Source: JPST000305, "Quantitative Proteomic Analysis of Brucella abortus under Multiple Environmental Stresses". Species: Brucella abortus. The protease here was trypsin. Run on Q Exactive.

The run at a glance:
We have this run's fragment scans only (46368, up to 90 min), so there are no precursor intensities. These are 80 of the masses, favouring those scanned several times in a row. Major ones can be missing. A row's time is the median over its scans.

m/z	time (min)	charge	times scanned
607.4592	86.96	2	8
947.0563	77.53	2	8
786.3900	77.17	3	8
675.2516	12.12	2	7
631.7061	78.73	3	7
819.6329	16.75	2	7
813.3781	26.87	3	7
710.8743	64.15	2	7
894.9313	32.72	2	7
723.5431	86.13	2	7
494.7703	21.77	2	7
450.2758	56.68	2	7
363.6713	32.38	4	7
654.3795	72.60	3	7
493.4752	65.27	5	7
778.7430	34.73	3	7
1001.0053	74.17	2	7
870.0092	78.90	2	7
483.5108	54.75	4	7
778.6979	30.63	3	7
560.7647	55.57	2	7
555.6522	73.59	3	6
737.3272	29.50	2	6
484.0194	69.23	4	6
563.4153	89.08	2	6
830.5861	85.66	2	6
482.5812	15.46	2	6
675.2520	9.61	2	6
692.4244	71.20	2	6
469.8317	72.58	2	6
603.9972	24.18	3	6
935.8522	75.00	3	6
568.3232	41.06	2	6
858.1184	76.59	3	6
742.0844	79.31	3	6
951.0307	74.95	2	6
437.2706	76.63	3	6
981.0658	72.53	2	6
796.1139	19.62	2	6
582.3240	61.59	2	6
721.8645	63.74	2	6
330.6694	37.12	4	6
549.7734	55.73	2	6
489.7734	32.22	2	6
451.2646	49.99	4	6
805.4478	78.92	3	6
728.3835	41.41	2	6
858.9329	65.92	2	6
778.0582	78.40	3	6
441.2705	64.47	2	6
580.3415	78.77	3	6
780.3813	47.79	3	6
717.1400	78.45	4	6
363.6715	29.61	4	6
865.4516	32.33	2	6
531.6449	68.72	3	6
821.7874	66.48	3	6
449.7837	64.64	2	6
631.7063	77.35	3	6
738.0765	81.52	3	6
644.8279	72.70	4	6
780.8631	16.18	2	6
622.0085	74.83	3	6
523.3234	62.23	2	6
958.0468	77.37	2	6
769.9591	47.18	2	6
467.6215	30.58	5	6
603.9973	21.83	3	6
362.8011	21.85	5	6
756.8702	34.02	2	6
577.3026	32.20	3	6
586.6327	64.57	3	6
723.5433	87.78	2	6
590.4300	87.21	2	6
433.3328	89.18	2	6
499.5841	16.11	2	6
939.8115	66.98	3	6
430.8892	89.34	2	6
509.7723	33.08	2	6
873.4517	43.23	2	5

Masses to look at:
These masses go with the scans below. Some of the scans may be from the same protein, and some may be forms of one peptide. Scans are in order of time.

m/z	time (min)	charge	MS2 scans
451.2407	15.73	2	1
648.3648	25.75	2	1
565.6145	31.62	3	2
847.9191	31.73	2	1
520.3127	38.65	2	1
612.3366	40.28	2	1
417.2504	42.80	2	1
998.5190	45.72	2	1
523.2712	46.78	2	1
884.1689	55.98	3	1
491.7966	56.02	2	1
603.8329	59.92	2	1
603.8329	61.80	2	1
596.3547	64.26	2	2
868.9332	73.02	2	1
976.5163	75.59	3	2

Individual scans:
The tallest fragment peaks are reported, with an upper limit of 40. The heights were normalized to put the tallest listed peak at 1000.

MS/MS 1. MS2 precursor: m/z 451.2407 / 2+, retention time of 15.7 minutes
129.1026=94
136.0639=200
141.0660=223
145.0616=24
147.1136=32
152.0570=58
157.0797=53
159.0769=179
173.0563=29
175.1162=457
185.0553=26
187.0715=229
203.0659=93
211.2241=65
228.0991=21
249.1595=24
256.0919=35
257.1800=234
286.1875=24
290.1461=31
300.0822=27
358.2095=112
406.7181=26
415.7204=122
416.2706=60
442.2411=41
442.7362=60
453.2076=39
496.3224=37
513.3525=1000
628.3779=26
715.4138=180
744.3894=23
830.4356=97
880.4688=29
Peptide candidates:
1. ADSDPLKR	firm, 99%
From: Conserved domain protein (BruAb1_0660, Q57E99)
Assigned peaks:
129.1026=94 "none"
136.0639=200 "none"
141.0660=223 "none"
145.0616=24 "none"
147.1136=32 "none"
152.0570=58 "none"
157.0797=53 "none"
159.0769=179 "a2"
173.0563=29 "none"
175.1162=457 "y1"
185.0553=26 "internal-DS-18"
187.0715=229 "b2"
203.0659=93 "internal-DS"
211.2241=65 "none"
228.0991=21 "none"
249.1595=24 "none"
256.0919=35 "b3-18"
257.1800=234 "y4^2+"
286.1875=24 "y2-17"
290.1461=31 "none"
300.0822=27 "none"
358.2095=112 "y6^2+"
406.7181=26 "y7-18^2+"
415.7204=122 "y7^2+"
416.2706=60 "none"
442.2411=41 "prec-18^2+"
442.7362=60 "none"
453.2076=39 "none"
496.3224=37 "y4-17"
513.3525=1000 "y4"
628.3779=26 "y5"
715.4138=180 "y6"
744.3894=23 "none"
830.4356=97 "y7"
880.4688=29 "none"

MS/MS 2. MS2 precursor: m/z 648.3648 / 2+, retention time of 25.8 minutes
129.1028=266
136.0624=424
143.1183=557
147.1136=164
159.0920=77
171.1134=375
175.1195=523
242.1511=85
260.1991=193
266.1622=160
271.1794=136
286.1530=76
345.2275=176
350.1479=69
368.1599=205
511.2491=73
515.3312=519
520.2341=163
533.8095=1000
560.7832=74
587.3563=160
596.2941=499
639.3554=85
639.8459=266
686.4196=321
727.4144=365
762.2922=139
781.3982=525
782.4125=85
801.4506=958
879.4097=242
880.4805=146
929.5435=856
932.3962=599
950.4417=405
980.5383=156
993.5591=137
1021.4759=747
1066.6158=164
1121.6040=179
Peptide candidates:
1. AAGVNRPDVLQR	good, 90%
From: Alcohol dehydrogenase, zinc-containing (BruAb1_1723, Q57BE2)
Assigned peaks:
129.1028=266 "none"
136.0624=424 "none"
143.1183=557 "none"
147.1136=164 "none"
159.0920=77 "none"
171.1134=375 "none"
175.1195=523 "y1"
242.1511=85 "none"
260.1991=193 "none"
266.1622=160 "none"
271.1794=136 "none"
286.1530=76 "y2-17"
345.2275=176 "none"
350.1479=69 "none"
368.1599=205 "none"
511.2491=73 "none"
515.3312=519 "y4"
520.2341=163 "none"
533.8095=1000 "none"
560.7832=74 "none"
587.3563=160 "none"
596.2941=499 "none"
639.3554=85 "prec-18^2+"
639.8459=266 "prec-17^2+"
686.4196=321 "none"
727.4144=365 "y6"
762.2922=139 "none"
781.3982=525 "b8"
782.4125=85 "none"
801.4506=958 "none"
879.4097=242 "none"
880.4805=146 "b9"
929.5435=856 "none"
932.3962=599 "none"
950.4417=405 "none"
980.5383=156 "y8-17"
993.5591=137 "b10"
1021.4759=747 "none"
1066.6158=164 "none"
1121.6040=179 "b11"
Probable co-eluting peptide: TEHKDVLEGIR (2+, m/z 648.85): y3 345.2275, b3 368.1599, y5 587.3563, y6 686.4196, y7 801.4506, y8 929.5435

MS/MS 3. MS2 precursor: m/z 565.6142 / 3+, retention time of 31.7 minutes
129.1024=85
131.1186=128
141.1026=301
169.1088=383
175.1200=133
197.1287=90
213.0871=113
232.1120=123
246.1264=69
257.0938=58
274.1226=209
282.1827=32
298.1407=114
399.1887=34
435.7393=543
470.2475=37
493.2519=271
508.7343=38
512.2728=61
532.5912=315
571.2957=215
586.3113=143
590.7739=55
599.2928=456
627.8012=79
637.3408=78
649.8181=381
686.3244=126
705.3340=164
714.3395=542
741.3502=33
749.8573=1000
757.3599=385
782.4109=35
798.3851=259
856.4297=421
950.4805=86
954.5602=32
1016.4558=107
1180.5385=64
Peptide candidates:
1. VPAETPDDAGRPQWR	firm, 99%
From: Conserved domain protein (BruAb1_0660, Q57E99)
Assigned peaks:
129.1024=85 "none"
131.1186=128 "none"
141.1026=301 "none"
169.1088=383 "none"
175.1200=133 "y1"
197.1287=90 "b2"
213.0871=113 "internal-PD"
232.1120=123 "none"
246.1264=69 "none"
257.0938=58 "none"
274.1226=209 "none"
282.1827=32 "none"
298.1407=114 "internal-PAE"
399.1887=34 "internal-PAET"
435.7393=543 "y7^2+"
470.2475=37 "none"
493.2519=271 "y8^2+"
508.7343=38 "none"
512.2728=61 "none"
532.5912=315 "y14^3+"
571.2957=215 "none"
586.3113=143 "y4"
590.7739=55 "y10-17^2+"
599.2928=456 "y10^2+"
627.8012=79 "none"
637.3408=78 "none"
649.8181=381 "y11^2+"
686.3244=126 "none"
705.3340=164 "y12-18^2+"
714.3395=542 "y12^2+"
741.3502=33 "y13-17^2+"
749.8573=1000 "y13^2+"
757.3599=385 "none"
782.4109=35 "y6-17"
798.3851=259 "y14^2+"
856.4297=421 "none"
950.4805=86 "none"
954.5602=32 "none"
1016.4558=107 "none"
1180.5385=64 "none"

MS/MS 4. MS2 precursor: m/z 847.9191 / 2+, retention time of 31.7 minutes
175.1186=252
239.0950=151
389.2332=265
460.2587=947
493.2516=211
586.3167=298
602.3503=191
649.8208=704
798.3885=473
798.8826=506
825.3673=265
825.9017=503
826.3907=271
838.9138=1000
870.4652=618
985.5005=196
The same neutral mass as scan 3, in a different charge state and at about the same time. Recurring here: that scan's y1, y4, y8^2+, y11^2+ and y14^2+.
Peptide candidates:
1. VPAETPDDAGRPQWR	good, 90%
From: Conserved domain protein (BruAb1_0660, Q57E99)
Assigned peaks:
175.1186=252 "y1"
239.0950=151 "none"
389.2332=265 "none"
460.2587=947 "none"
493.2516=211 "y8^2+"
586.3167=298 "y4"
602.3503=191 "none"
649.8208=704 "y11^2+"
798.3885=473 "y14^2+"
798.8826=506 "none"
825.3673=265 "b8"
825.9017=503 "none"
826.3907=271 "none"
838.9138=1000 "prec-18^2+"
870.4652=618 "y7"
985.5005=196 "y8"

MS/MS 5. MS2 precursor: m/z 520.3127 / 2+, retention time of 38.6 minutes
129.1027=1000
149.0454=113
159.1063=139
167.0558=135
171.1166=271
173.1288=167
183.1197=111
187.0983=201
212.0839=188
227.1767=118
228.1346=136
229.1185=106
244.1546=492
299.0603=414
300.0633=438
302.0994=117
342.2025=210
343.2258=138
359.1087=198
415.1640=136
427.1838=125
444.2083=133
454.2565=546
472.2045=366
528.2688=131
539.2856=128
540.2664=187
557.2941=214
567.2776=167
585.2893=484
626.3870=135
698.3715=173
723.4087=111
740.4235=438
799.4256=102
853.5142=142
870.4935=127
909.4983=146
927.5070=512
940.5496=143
Peptide candidates:
1. VSINTAPLPK	good, 90%
From: Lipoprotein (BAB1_1999, Q2YR70)
Assigned peaks:
129.1027=1000 "y1-18"
149.0454=113 "none"
159.1063=139 "none"
167.0558=135 "none"
171.1166=271 "none"
173.1288=167 "none"
183.1197=111 "none"
187.0983=201 "none"
212.0839=188 "none"
227.1767=118 "none"
228.1346=136 "none"
229.1185=106 "none"
244.1546=492 "none"
299.0603=414 "none"
300.0633=438 "none"
302.0994=117 "none"
342.2025=210 "none"
343.2258=138 "none"
359.1087=198 "none"
415.1640=136 "none"
427.1838=125 "none"
444.2083=133 "none"
454.2565=546 "none"
472.2045=366 "none"
528.2688=131 "none"
539.2856=128 "none"
540.2664=187 "none"
557.2941=214 "none"
567.2776=167 "none"
585.2893=484 "none"
626.3870=135 "y6"
698.3715=173 "none"
723.4087=111 "y7-17"
740.4235=438 "y7"
799.4256=102 "none"
853.5142=142 "y8"
870.4935=127 "none"
909.4983=146 "none"
927.5070=512 "none"
940.5496=143 "y9"

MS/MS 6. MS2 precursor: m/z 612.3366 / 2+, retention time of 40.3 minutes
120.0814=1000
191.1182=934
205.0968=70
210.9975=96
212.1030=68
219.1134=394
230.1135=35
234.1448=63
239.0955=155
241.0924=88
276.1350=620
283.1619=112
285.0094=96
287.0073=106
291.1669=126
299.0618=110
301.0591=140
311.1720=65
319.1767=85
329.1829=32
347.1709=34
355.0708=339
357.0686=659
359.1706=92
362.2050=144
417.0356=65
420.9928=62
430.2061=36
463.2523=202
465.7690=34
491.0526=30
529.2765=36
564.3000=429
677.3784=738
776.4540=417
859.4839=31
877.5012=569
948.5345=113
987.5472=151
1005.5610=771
Peptide candidates:
1. AFGATVITTAGSK	firm, 99%
From: Alcohol dehydrogenase, zinc-containing (BruAb1_1723, Q57BE2)
Assigned peaks:
120.0814=1000 "immonium F"
191.1182=934 "a2"
205.0968=70 "internal-FG"
210.9975=96 "none"
212.1030=68 "internal-GAT-18"
219.1134=394 "b2"
230.1135=35 "internal-GAT"
234.1448=63 "y2"
239.0955=155 "none"
241.0924=88 "none"
276.1350=620 "b3"
283.1619=112 "none"
285.0094=96 "none"
287.0073=106 "none"
291.1669=126 "y3"
299.0618=110 "none"
301.0591=140 "none"
311.1720=65 "none"
319.1767=85 "a4"
329.1829=32 "internal-GATV"
347.1709=34 "b4"
355.0708=339 "none"
357.0686=659 "none"
359.1706=92 "none"
362.2050=144 "y4"
417.0356=65 "none"
420.9928=62 "none"
430.2061=36 "b5-18"
463.2523=202 "y5"
465.7690=34 "y10-18^2+"
491.0526=30 "none"
529.2765=36 "b6-18"
564.3000=429 "y6"
677.3784=738 "y7"
776.4540=417 "y8"
859.4839=31 "y9-18"
877.5012=569 "y9"
948.5345=113 "y10"
987.5472=151 "y11-18"
1005.5610=771 "y11"

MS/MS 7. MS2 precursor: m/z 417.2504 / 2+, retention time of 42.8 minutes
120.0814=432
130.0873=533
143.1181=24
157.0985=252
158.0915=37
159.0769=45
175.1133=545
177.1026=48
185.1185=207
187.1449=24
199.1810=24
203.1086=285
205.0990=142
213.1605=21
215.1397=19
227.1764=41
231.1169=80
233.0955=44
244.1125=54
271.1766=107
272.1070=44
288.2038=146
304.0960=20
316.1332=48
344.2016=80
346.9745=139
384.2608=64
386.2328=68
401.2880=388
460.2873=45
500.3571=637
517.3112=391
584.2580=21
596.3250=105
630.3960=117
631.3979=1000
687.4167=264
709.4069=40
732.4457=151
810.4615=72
Peptide candidates:
1. TTMVLLR	firm, 99%
From: Lipoprotein (BAB1_1999, Q2YR70)
Assigned peaks:
120.0814=432 "none"
130.0873=533 "none"
143.1181=24 "none"
157.0985=252 "none"
158.0915=37 "y1-17"
159.0769=45 "none"
175.1133=545 "none"
177.1026=48 "none"
185.1185=207 "none"
187.1449=24 "none"
199.1810=24 "none"
203.1086=285 "none"
205.0990=142 "none"
213.1605=21 "none"
215.1397=19 "none"
227.1764=41 "none"
231.1169=80 "none"
233.0955=44 "none"
244.1125=54 "none"
271.1766=107 "y2-17"
272.1070=44 "none"
288.2038=146 "y2"
304.0960=20 "none"
316.1332=48 "b3-18"
344.2016=80 "internal-MVL"
346.9745=139 "none"
384.2608=64 "y3-17"
386.2328=68 "none"
401.2880=388 "y3"
460.2873=45 "none"
500.3571=637 "y4"
517.3112=391 "none"
584.2580=21 "none"
596.3250=105 "none"
630.3960=117 "none"
631.3979=1000 "y5"
687.4167=264 "none"
709.4069=40 "none"
732.4457=151 "y6"
810.4615=72 "none"
Probable co-eluting peptide: FGLGATIR (2+, m/z 417.75): b2 205.0990, y4 460.2873, y5 517.3112, y6 630.3960, y7 687.4167

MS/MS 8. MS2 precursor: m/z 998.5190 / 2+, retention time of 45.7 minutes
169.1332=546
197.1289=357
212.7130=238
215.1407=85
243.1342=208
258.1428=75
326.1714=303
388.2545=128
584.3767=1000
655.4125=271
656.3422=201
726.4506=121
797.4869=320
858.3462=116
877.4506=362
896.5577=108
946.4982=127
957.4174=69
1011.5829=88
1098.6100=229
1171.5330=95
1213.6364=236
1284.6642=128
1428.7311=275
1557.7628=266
Peptide candidates:
1. IEPVEGSADSDVAAAPVLQK	firm, 99%
From: Conserved domain protein (BruAb1_0660, Q57E99)
Assigned peaks:
169.1332=546 "internal-PV-28"
197.1289=357 "internal-PV"
212.7130=238 "none"
215.1407=85 "a2"
243.1342=208 "b2"
258.1428=75 "y2-17"
326.1714=303 "internal-EPV"
388.2545=128 "y3"
584.3767=1000 "y5"
655.4125=271 "y6"
656.3422=201 "none"
726.4506=121 "y7"
797.4869=320 "y8"
858.3462=116 "none"
877.4506=362 "y18^2+"
896.5577=108 "y9"
946.4982=127 "none"
957.4174=69 "none"
1011.5829=88 "y10"
1098.6100=229 "y11"
1171.5330=95 "none"
1213.6364=236 "y12"
1284.6642=128 "none"
1428.7311=275 "y15"
1557.7628=266 "y16"

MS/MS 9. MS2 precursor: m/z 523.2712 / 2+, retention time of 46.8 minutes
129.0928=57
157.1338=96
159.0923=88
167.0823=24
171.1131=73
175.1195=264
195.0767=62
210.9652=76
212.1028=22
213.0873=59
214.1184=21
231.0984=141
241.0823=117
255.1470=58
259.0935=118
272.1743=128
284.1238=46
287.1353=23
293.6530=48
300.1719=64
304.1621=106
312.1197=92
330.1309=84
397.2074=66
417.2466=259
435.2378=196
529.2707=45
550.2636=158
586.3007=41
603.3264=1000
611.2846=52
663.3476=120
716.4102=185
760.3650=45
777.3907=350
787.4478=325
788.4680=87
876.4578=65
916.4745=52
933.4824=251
Peptide candidates:
1. EEAIWIER	firm, 99%
From: Conserved domain protein (BruAb1_0660, Q57E99)
Assigned peaks:
129.0928=57 "none"
157.1338=96 "none"
159.0923=88 "immonium W"
167.0823=24 "none"
171.1131=73 "none"
175.1195=264 "y1"
195.0767=62 "none"
210.9652=76 "none"
212.1028=22 "none"
213.0873=59 "none"
214.1184=21 "none"
231.0984=141 "a2"
241.0823=117 "b2-18"
255.1470=58 "none"
259.0935=118 "b2"
272.1743=128 "none"
284.1238=46 "none"
287.1353=23 "y2-17"
293.6530=48 "y4-17^2+"
300.1719=64 "internal-IW"
304.1621=106 "y2"
312.1197=92 "b3-18"
330.1309=84 "b3"
397.2074=66 "none"
417.2466=259 "y3"
435.2378=196 "none"
529.2707=45 "none"
550.2636=158 "none"
586.3007=41 "y4-17"
603.3264=1000 "y4"
611.2846=52 "b5-18"
663.3476=120 "none"
716.4102=185 "y5"
760.3650=45 "none"
777.3907=350 "none"
787.4478=325 "y6"
788.4680=87 "none"
876.4578=65 "none"
916.4745=52 "none"
933.4824=251 "none"
Probable co-eluting peptide: LGVNLDYPR (2+, m/z 523.79): b2 171.1131, y2 272.1743, y3 435.2378, y4 550.2636, y5 663.3476, y6 777.3907, y7 876.4578, y8 933.4824

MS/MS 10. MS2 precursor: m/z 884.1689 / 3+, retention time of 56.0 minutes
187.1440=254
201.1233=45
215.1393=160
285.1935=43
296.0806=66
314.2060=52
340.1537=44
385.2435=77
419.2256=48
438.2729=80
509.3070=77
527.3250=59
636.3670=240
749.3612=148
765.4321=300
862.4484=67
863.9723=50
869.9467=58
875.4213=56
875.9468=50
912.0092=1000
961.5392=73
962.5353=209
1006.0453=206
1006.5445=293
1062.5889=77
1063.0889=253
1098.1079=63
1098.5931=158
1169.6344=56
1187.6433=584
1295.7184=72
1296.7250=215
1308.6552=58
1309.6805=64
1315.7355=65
Peptide candidates:
1. TIVAAALSTPPLAEKPEPVPPAEPVR	good, 90%
From: Conserved domain protein (BruAb1_0660, Q57E99)
Assigned peaks:
187.1440=254 "a2"
201.1233=45 "internal-LS"
215.1393=160 "b2"
285.1935=43 "none"
296.0806=66 "none"
314.2060=52 "b3"
340.1537=44 "none"
385.2435=77 "b4"
419.2256=48 "none"
438.2729=80 "b5-18"
509.3070=77 "b6-18"
527.3250=59 "b6"
636.3670=240 "none"
749.3612=148 "none"
765.4321=300 "y7"
862.4484=67 "none"
863.9723=50 "none"
869.9467=58 "none"
875.4213=56 "none"
875.9468=50 "none"
912.0092=1000 "y17^2+"
961.5392=73 "y9"
962.5353=209 "y18^2+"
1006.0453=206 "y19^2+"
1006.5445=293 "y19^2+ isotope"
1062.5889=77 "y20^2+"
1063.0889=253 "none"
1098.1079=63 "y21^2+"
1098.5931=158 "none"
1169.6344=56 "y11-18"
1187.6433=584 "y11"
1295.7184=72 "none"
1296.7250=215 "none"
1308.6552=58 "none"
1309.6805=64 "none"
1315.7355=65 "y12"

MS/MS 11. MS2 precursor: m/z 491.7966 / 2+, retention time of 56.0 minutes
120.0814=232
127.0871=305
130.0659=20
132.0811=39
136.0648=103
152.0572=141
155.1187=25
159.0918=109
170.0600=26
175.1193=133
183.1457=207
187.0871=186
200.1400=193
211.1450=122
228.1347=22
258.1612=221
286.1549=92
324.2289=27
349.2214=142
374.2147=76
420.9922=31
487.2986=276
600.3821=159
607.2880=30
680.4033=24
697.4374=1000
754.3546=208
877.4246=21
Peptide candidates:
1. VWPLLAQR	firm, 99%
From: Alcohol dehydrogenase, zinc-containing (BruAb1_1723, Q57BE2)
Assigned peaks:
120.0814=232 "none"
127.0871=305 "none"
130.0659=20 "none"
132.0811=39 "none"
136.0648=103 "none"
152.0572=141 "none"
155.1187=25 "none"
159.0918=109 "immonium W"
170.0600=26 "none"
175.1193=133 "y1"
183.1457=207 "none"
187.0871=186 "none"
200.1400=193 "none"
211.1450=122 "internal-PL"
228.1347=22 "none"
258.1612=221 "a2"
286.1549=92 "b2"
324.2289=27 "internal-PLL"
349.2214=142 "y6^2+"
374.2147=76 "y3"
420.9922=31 "none"
487.2986=276 "y4"
600.3821=159 "y5"
607.2880=30 "none"
680.4033=24 "none"
697.4374=1000 "y6"
754.3546=208 "none"
877.4246=21 "none"

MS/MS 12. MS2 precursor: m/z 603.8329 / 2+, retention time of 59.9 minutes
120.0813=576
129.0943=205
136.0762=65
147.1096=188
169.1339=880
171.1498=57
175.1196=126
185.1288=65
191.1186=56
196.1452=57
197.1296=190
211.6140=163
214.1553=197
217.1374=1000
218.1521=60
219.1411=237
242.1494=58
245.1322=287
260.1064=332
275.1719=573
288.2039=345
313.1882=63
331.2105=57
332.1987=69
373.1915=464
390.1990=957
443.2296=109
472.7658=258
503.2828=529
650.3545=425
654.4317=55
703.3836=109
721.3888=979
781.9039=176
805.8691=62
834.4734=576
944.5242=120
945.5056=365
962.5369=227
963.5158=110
Peptide candidates:
1. IMQIAFLN[Deamidated]GAK	firm, 99%
From: Alcohol dehydrogenase, zinc-containing (BruAb1_1723, Q57BE2)
Assigned peaks:
120.0813=576 "immonium F"
129.0943=205 "none"
136.0762=65 "none"
147.1096=188 "none"
169.1339=880 "none"
171.1498=57 "none"
175.1196=126 "none"
185.1288=65 "internal-IA"
191.1186=56 "none"
196.1452=57 "none"
197.1296=190 "none"
211.6140=163 "none"
214.1553=197 "internal-QI-28"
217.1374=1000 "a2"
218.1521=60 "y2"
219.1411=237 "none"
242.1494=58 "internal-QI"
245.1322=287 "b2"
260.1064=332 "internal-MQ"
275.1719=573 "y3"
288.2039=345 "none"
313.1882=63 "internal-QIA"
331.2105=57 "none"
332.1987=69 "internal-IAF"
373.1915=464 "b3"
390.1990=957 "y4"
443.2296=109 "none"
472.7658=258 "none"
503.2828=529 "y5"
650.3545=425 "y6"
654.4317=55 "none"
703.3836=109 "none"
721.3888=979 "y7"
781.9039=176 "none"
805.8691=62 "none"
834.4734=576 "y8"
944.5242=120 "none"
945.5056=365 "y9-17"
962.5369=227 "y9"
963.5158=110 "none"

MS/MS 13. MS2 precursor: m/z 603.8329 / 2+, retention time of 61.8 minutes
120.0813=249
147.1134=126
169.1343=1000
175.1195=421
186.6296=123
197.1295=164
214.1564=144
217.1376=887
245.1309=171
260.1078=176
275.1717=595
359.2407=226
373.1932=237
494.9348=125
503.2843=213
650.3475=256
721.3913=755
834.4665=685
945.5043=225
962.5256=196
Same precursor as scan 12, but 2 min later. Shared peaks include scan 12's b2, b3, y3, y5, y6, y7, y8 and y9.
Peptide candidates:
1. IMQIAFLN[Deamidated]GAK	firm, 98%
From: Alcohol dehydrogenase, zinc-containing (BruAb1_1723, Q57BE2)
Assigned peaks:
120.0813=249 "immonium F"
147.1134=126 "y1"
169.1343=1000 "none"
175.1195=421 "none"
186.6296=123 "none"
197.1295=164 "none"
214.1564=144 "none"
217.1376=887 "a2"
245.1309=171 "b2"
260.1078=176 "internal-MQ"
275.1717=595 "y3"
359.2407=226 "none"
373.1932=237 "b3"
494.9348=125 "none"
503.2843=213 "y5"
650.3475=256 "y6"
721.3913=755 "y7"
834.4665=685 "y8"
945.5043=225 "y9-17"
962.5256=196 "y9"

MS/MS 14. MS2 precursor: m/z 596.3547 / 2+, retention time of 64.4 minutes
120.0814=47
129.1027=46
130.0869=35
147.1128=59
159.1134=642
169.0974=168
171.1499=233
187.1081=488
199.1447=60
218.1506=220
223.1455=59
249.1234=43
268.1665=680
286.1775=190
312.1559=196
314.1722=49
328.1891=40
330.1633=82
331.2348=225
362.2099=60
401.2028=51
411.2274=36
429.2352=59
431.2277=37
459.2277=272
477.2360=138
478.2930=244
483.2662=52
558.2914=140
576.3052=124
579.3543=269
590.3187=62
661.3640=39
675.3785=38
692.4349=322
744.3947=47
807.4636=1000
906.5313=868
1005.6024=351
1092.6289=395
Peptide candidates: no confident match

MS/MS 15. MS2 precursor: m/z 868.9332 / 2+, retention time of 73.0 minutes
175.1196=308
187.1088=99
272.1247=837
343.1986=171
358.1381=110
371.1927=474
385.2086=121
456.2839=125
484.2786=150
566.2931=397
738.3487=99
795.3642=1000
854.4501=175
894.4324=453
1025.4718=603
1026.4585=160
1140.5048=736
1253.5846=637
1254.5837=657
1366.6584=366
Peptide candidates:
1. GVDVILDMVGGDYVER	firm, 99%
From: Alcohol dehydrogenase, zinc-containing (BruAb1_1723, Q57BE2)
Assigned peaks:
175.1196=308 "y1"
187.1088=99 "none"
272.1247=837 "b3"
343.1986=171 "a4"
358.1381=110 "none"
371.1927=474 "b4"
385.2086=121 "none"
456.2839=125 "a5"
484.2786=150 "b5"
566.2931=397 "y4"
738.3487=99 "y6"
795.3642=1000 "y7"
854.4501=175 "none"
894.4324=453 "y8"
1025.4718=603 "y9"
1026.4585=160 "none"
1140.5048=736 "y10"
1253.5846=637 "y11"
1254.5837=657 "y11 isotope"
1366.6584=366 "y12"

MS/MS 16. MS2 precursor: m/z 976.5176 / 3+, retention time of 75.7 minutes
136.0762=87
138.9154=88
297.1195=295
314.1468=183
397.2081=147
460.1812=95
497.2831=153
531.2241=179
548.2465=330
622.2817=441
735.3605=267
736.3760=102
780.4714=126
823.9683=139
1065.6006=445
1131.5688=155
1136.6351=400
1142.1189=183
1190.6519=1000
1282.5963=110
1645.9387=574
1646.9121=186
Peptide candidates:
1. QGQYAPPPGASDIPGLEIAGDIVALGHGVK	good, 90%
From: Alcohol dehydrogenase, zinc-containing (BruAb1_1723, Q57BE2)
Assigned peaks:
136.0762=87 "immonium Y"
138.9154=88 "none"
297.1195=295 "b3-17"
314.1468=183 "b3"
397.2081=147 "internal-PGLE"
460.1812=95 "b4-17"
497.2831=153 "y5"
531.2241=179 "b5-17"
548.2465=330 "b5"
622.2817=441 "none"
735.3605=267 "none"
736.3760=102 "none"
780.4714=126 "y8"
823.9683=139 "none"
1065.6006=445 "y11"
1131.5688=155 "none"
1136.6351=400 "y12"
1142.1189=183 "y24^2+"
1190.6519=1000 "y25^2+"
1282.5963=110 "b13"
1645.9387=574 "y17"
1646.9121=186 "none"

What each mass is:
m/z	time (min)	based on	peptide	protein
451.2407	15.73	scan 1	ADSDPLKR	Conserved domain protein (Q57E99)
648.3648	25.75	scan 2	AAGVNRPDVLQR	Alcohol dehydrogenase, zinc-containing (Q57BE2)
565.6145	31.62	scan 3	VPAETPDDAGRPQWR	Conserved domain protein (Q57E99)
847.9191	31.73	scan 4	VPAETPDDAGRPQWR	Conserved domain protein (Q57E99)
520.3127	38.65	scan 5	VSINTAPLPK	Lipoprotein (Q2YR70)
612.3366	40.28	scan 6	AFGATVITTAGSK	Alcohol dehydrogenase, zinc-containing (Q57BE2)
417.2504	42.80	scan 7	TTMVLLR	Lipoprotein (Q2YR70)
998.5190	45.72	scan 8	IEPVEGSADSDVAAAPVLQK	Conserved domain protein (Q57E99)
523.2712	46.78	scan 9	EEAIWIER	Conserved domain protein (Q57E99)
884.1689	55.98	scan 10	TIVAAALSTPPLAEKPEPVPPAEPVR	Conserved domain protein (Q57E99)
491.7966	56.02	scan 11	VWPLLAQR	Alcohol dehydrogenase, zinc-containing (Q57BE2)
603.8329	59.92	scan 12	IMQIAFLN[Deamidated]GAK	Alcohol dehydrogenase, zinc-containing (Q57BE2)
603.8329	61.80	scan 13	IMQIAFLN[Deamidated]GAK	Alcohol dehydrogenase, zinc-containing (Q57BE2)
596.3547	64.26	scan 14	unassigned	-
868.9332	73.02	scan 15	GVDVILDMVGGDYVER	Alcohol dehydrogenase, zinc-containing (Q57BE2)
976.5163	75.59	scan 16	QGQYAPPPGASDIPGLEIAGDIVALGHGVK	Alcohol dehydrogenase, zinc-containing (Q57BE2)

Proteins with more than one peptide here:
- Scans 1, 3, 4, 8, 9 and 10: 5 peptides of Conserved domain protein (BruAb1_0660, Q57E99). These scans cover residues 45-78, 87-121 and 163-170 of its 224 residues.
- Scans 2, 6, 11, 12, 13, 15 and 16: 6 peptides of Alcohol dehydrogenase, zinc-containing (BruAb1_1723, Q57BE2). These scans cover residues 44-85, 170-182, 216-231, 242-252 and 291-298 of its 334 residues.
- Scans 5 and 7: 2 peptides of Lipoprotein (BAB1_1999, Q2YR70). These scans cover residues 38-47 and 61-67 of its 90 residues.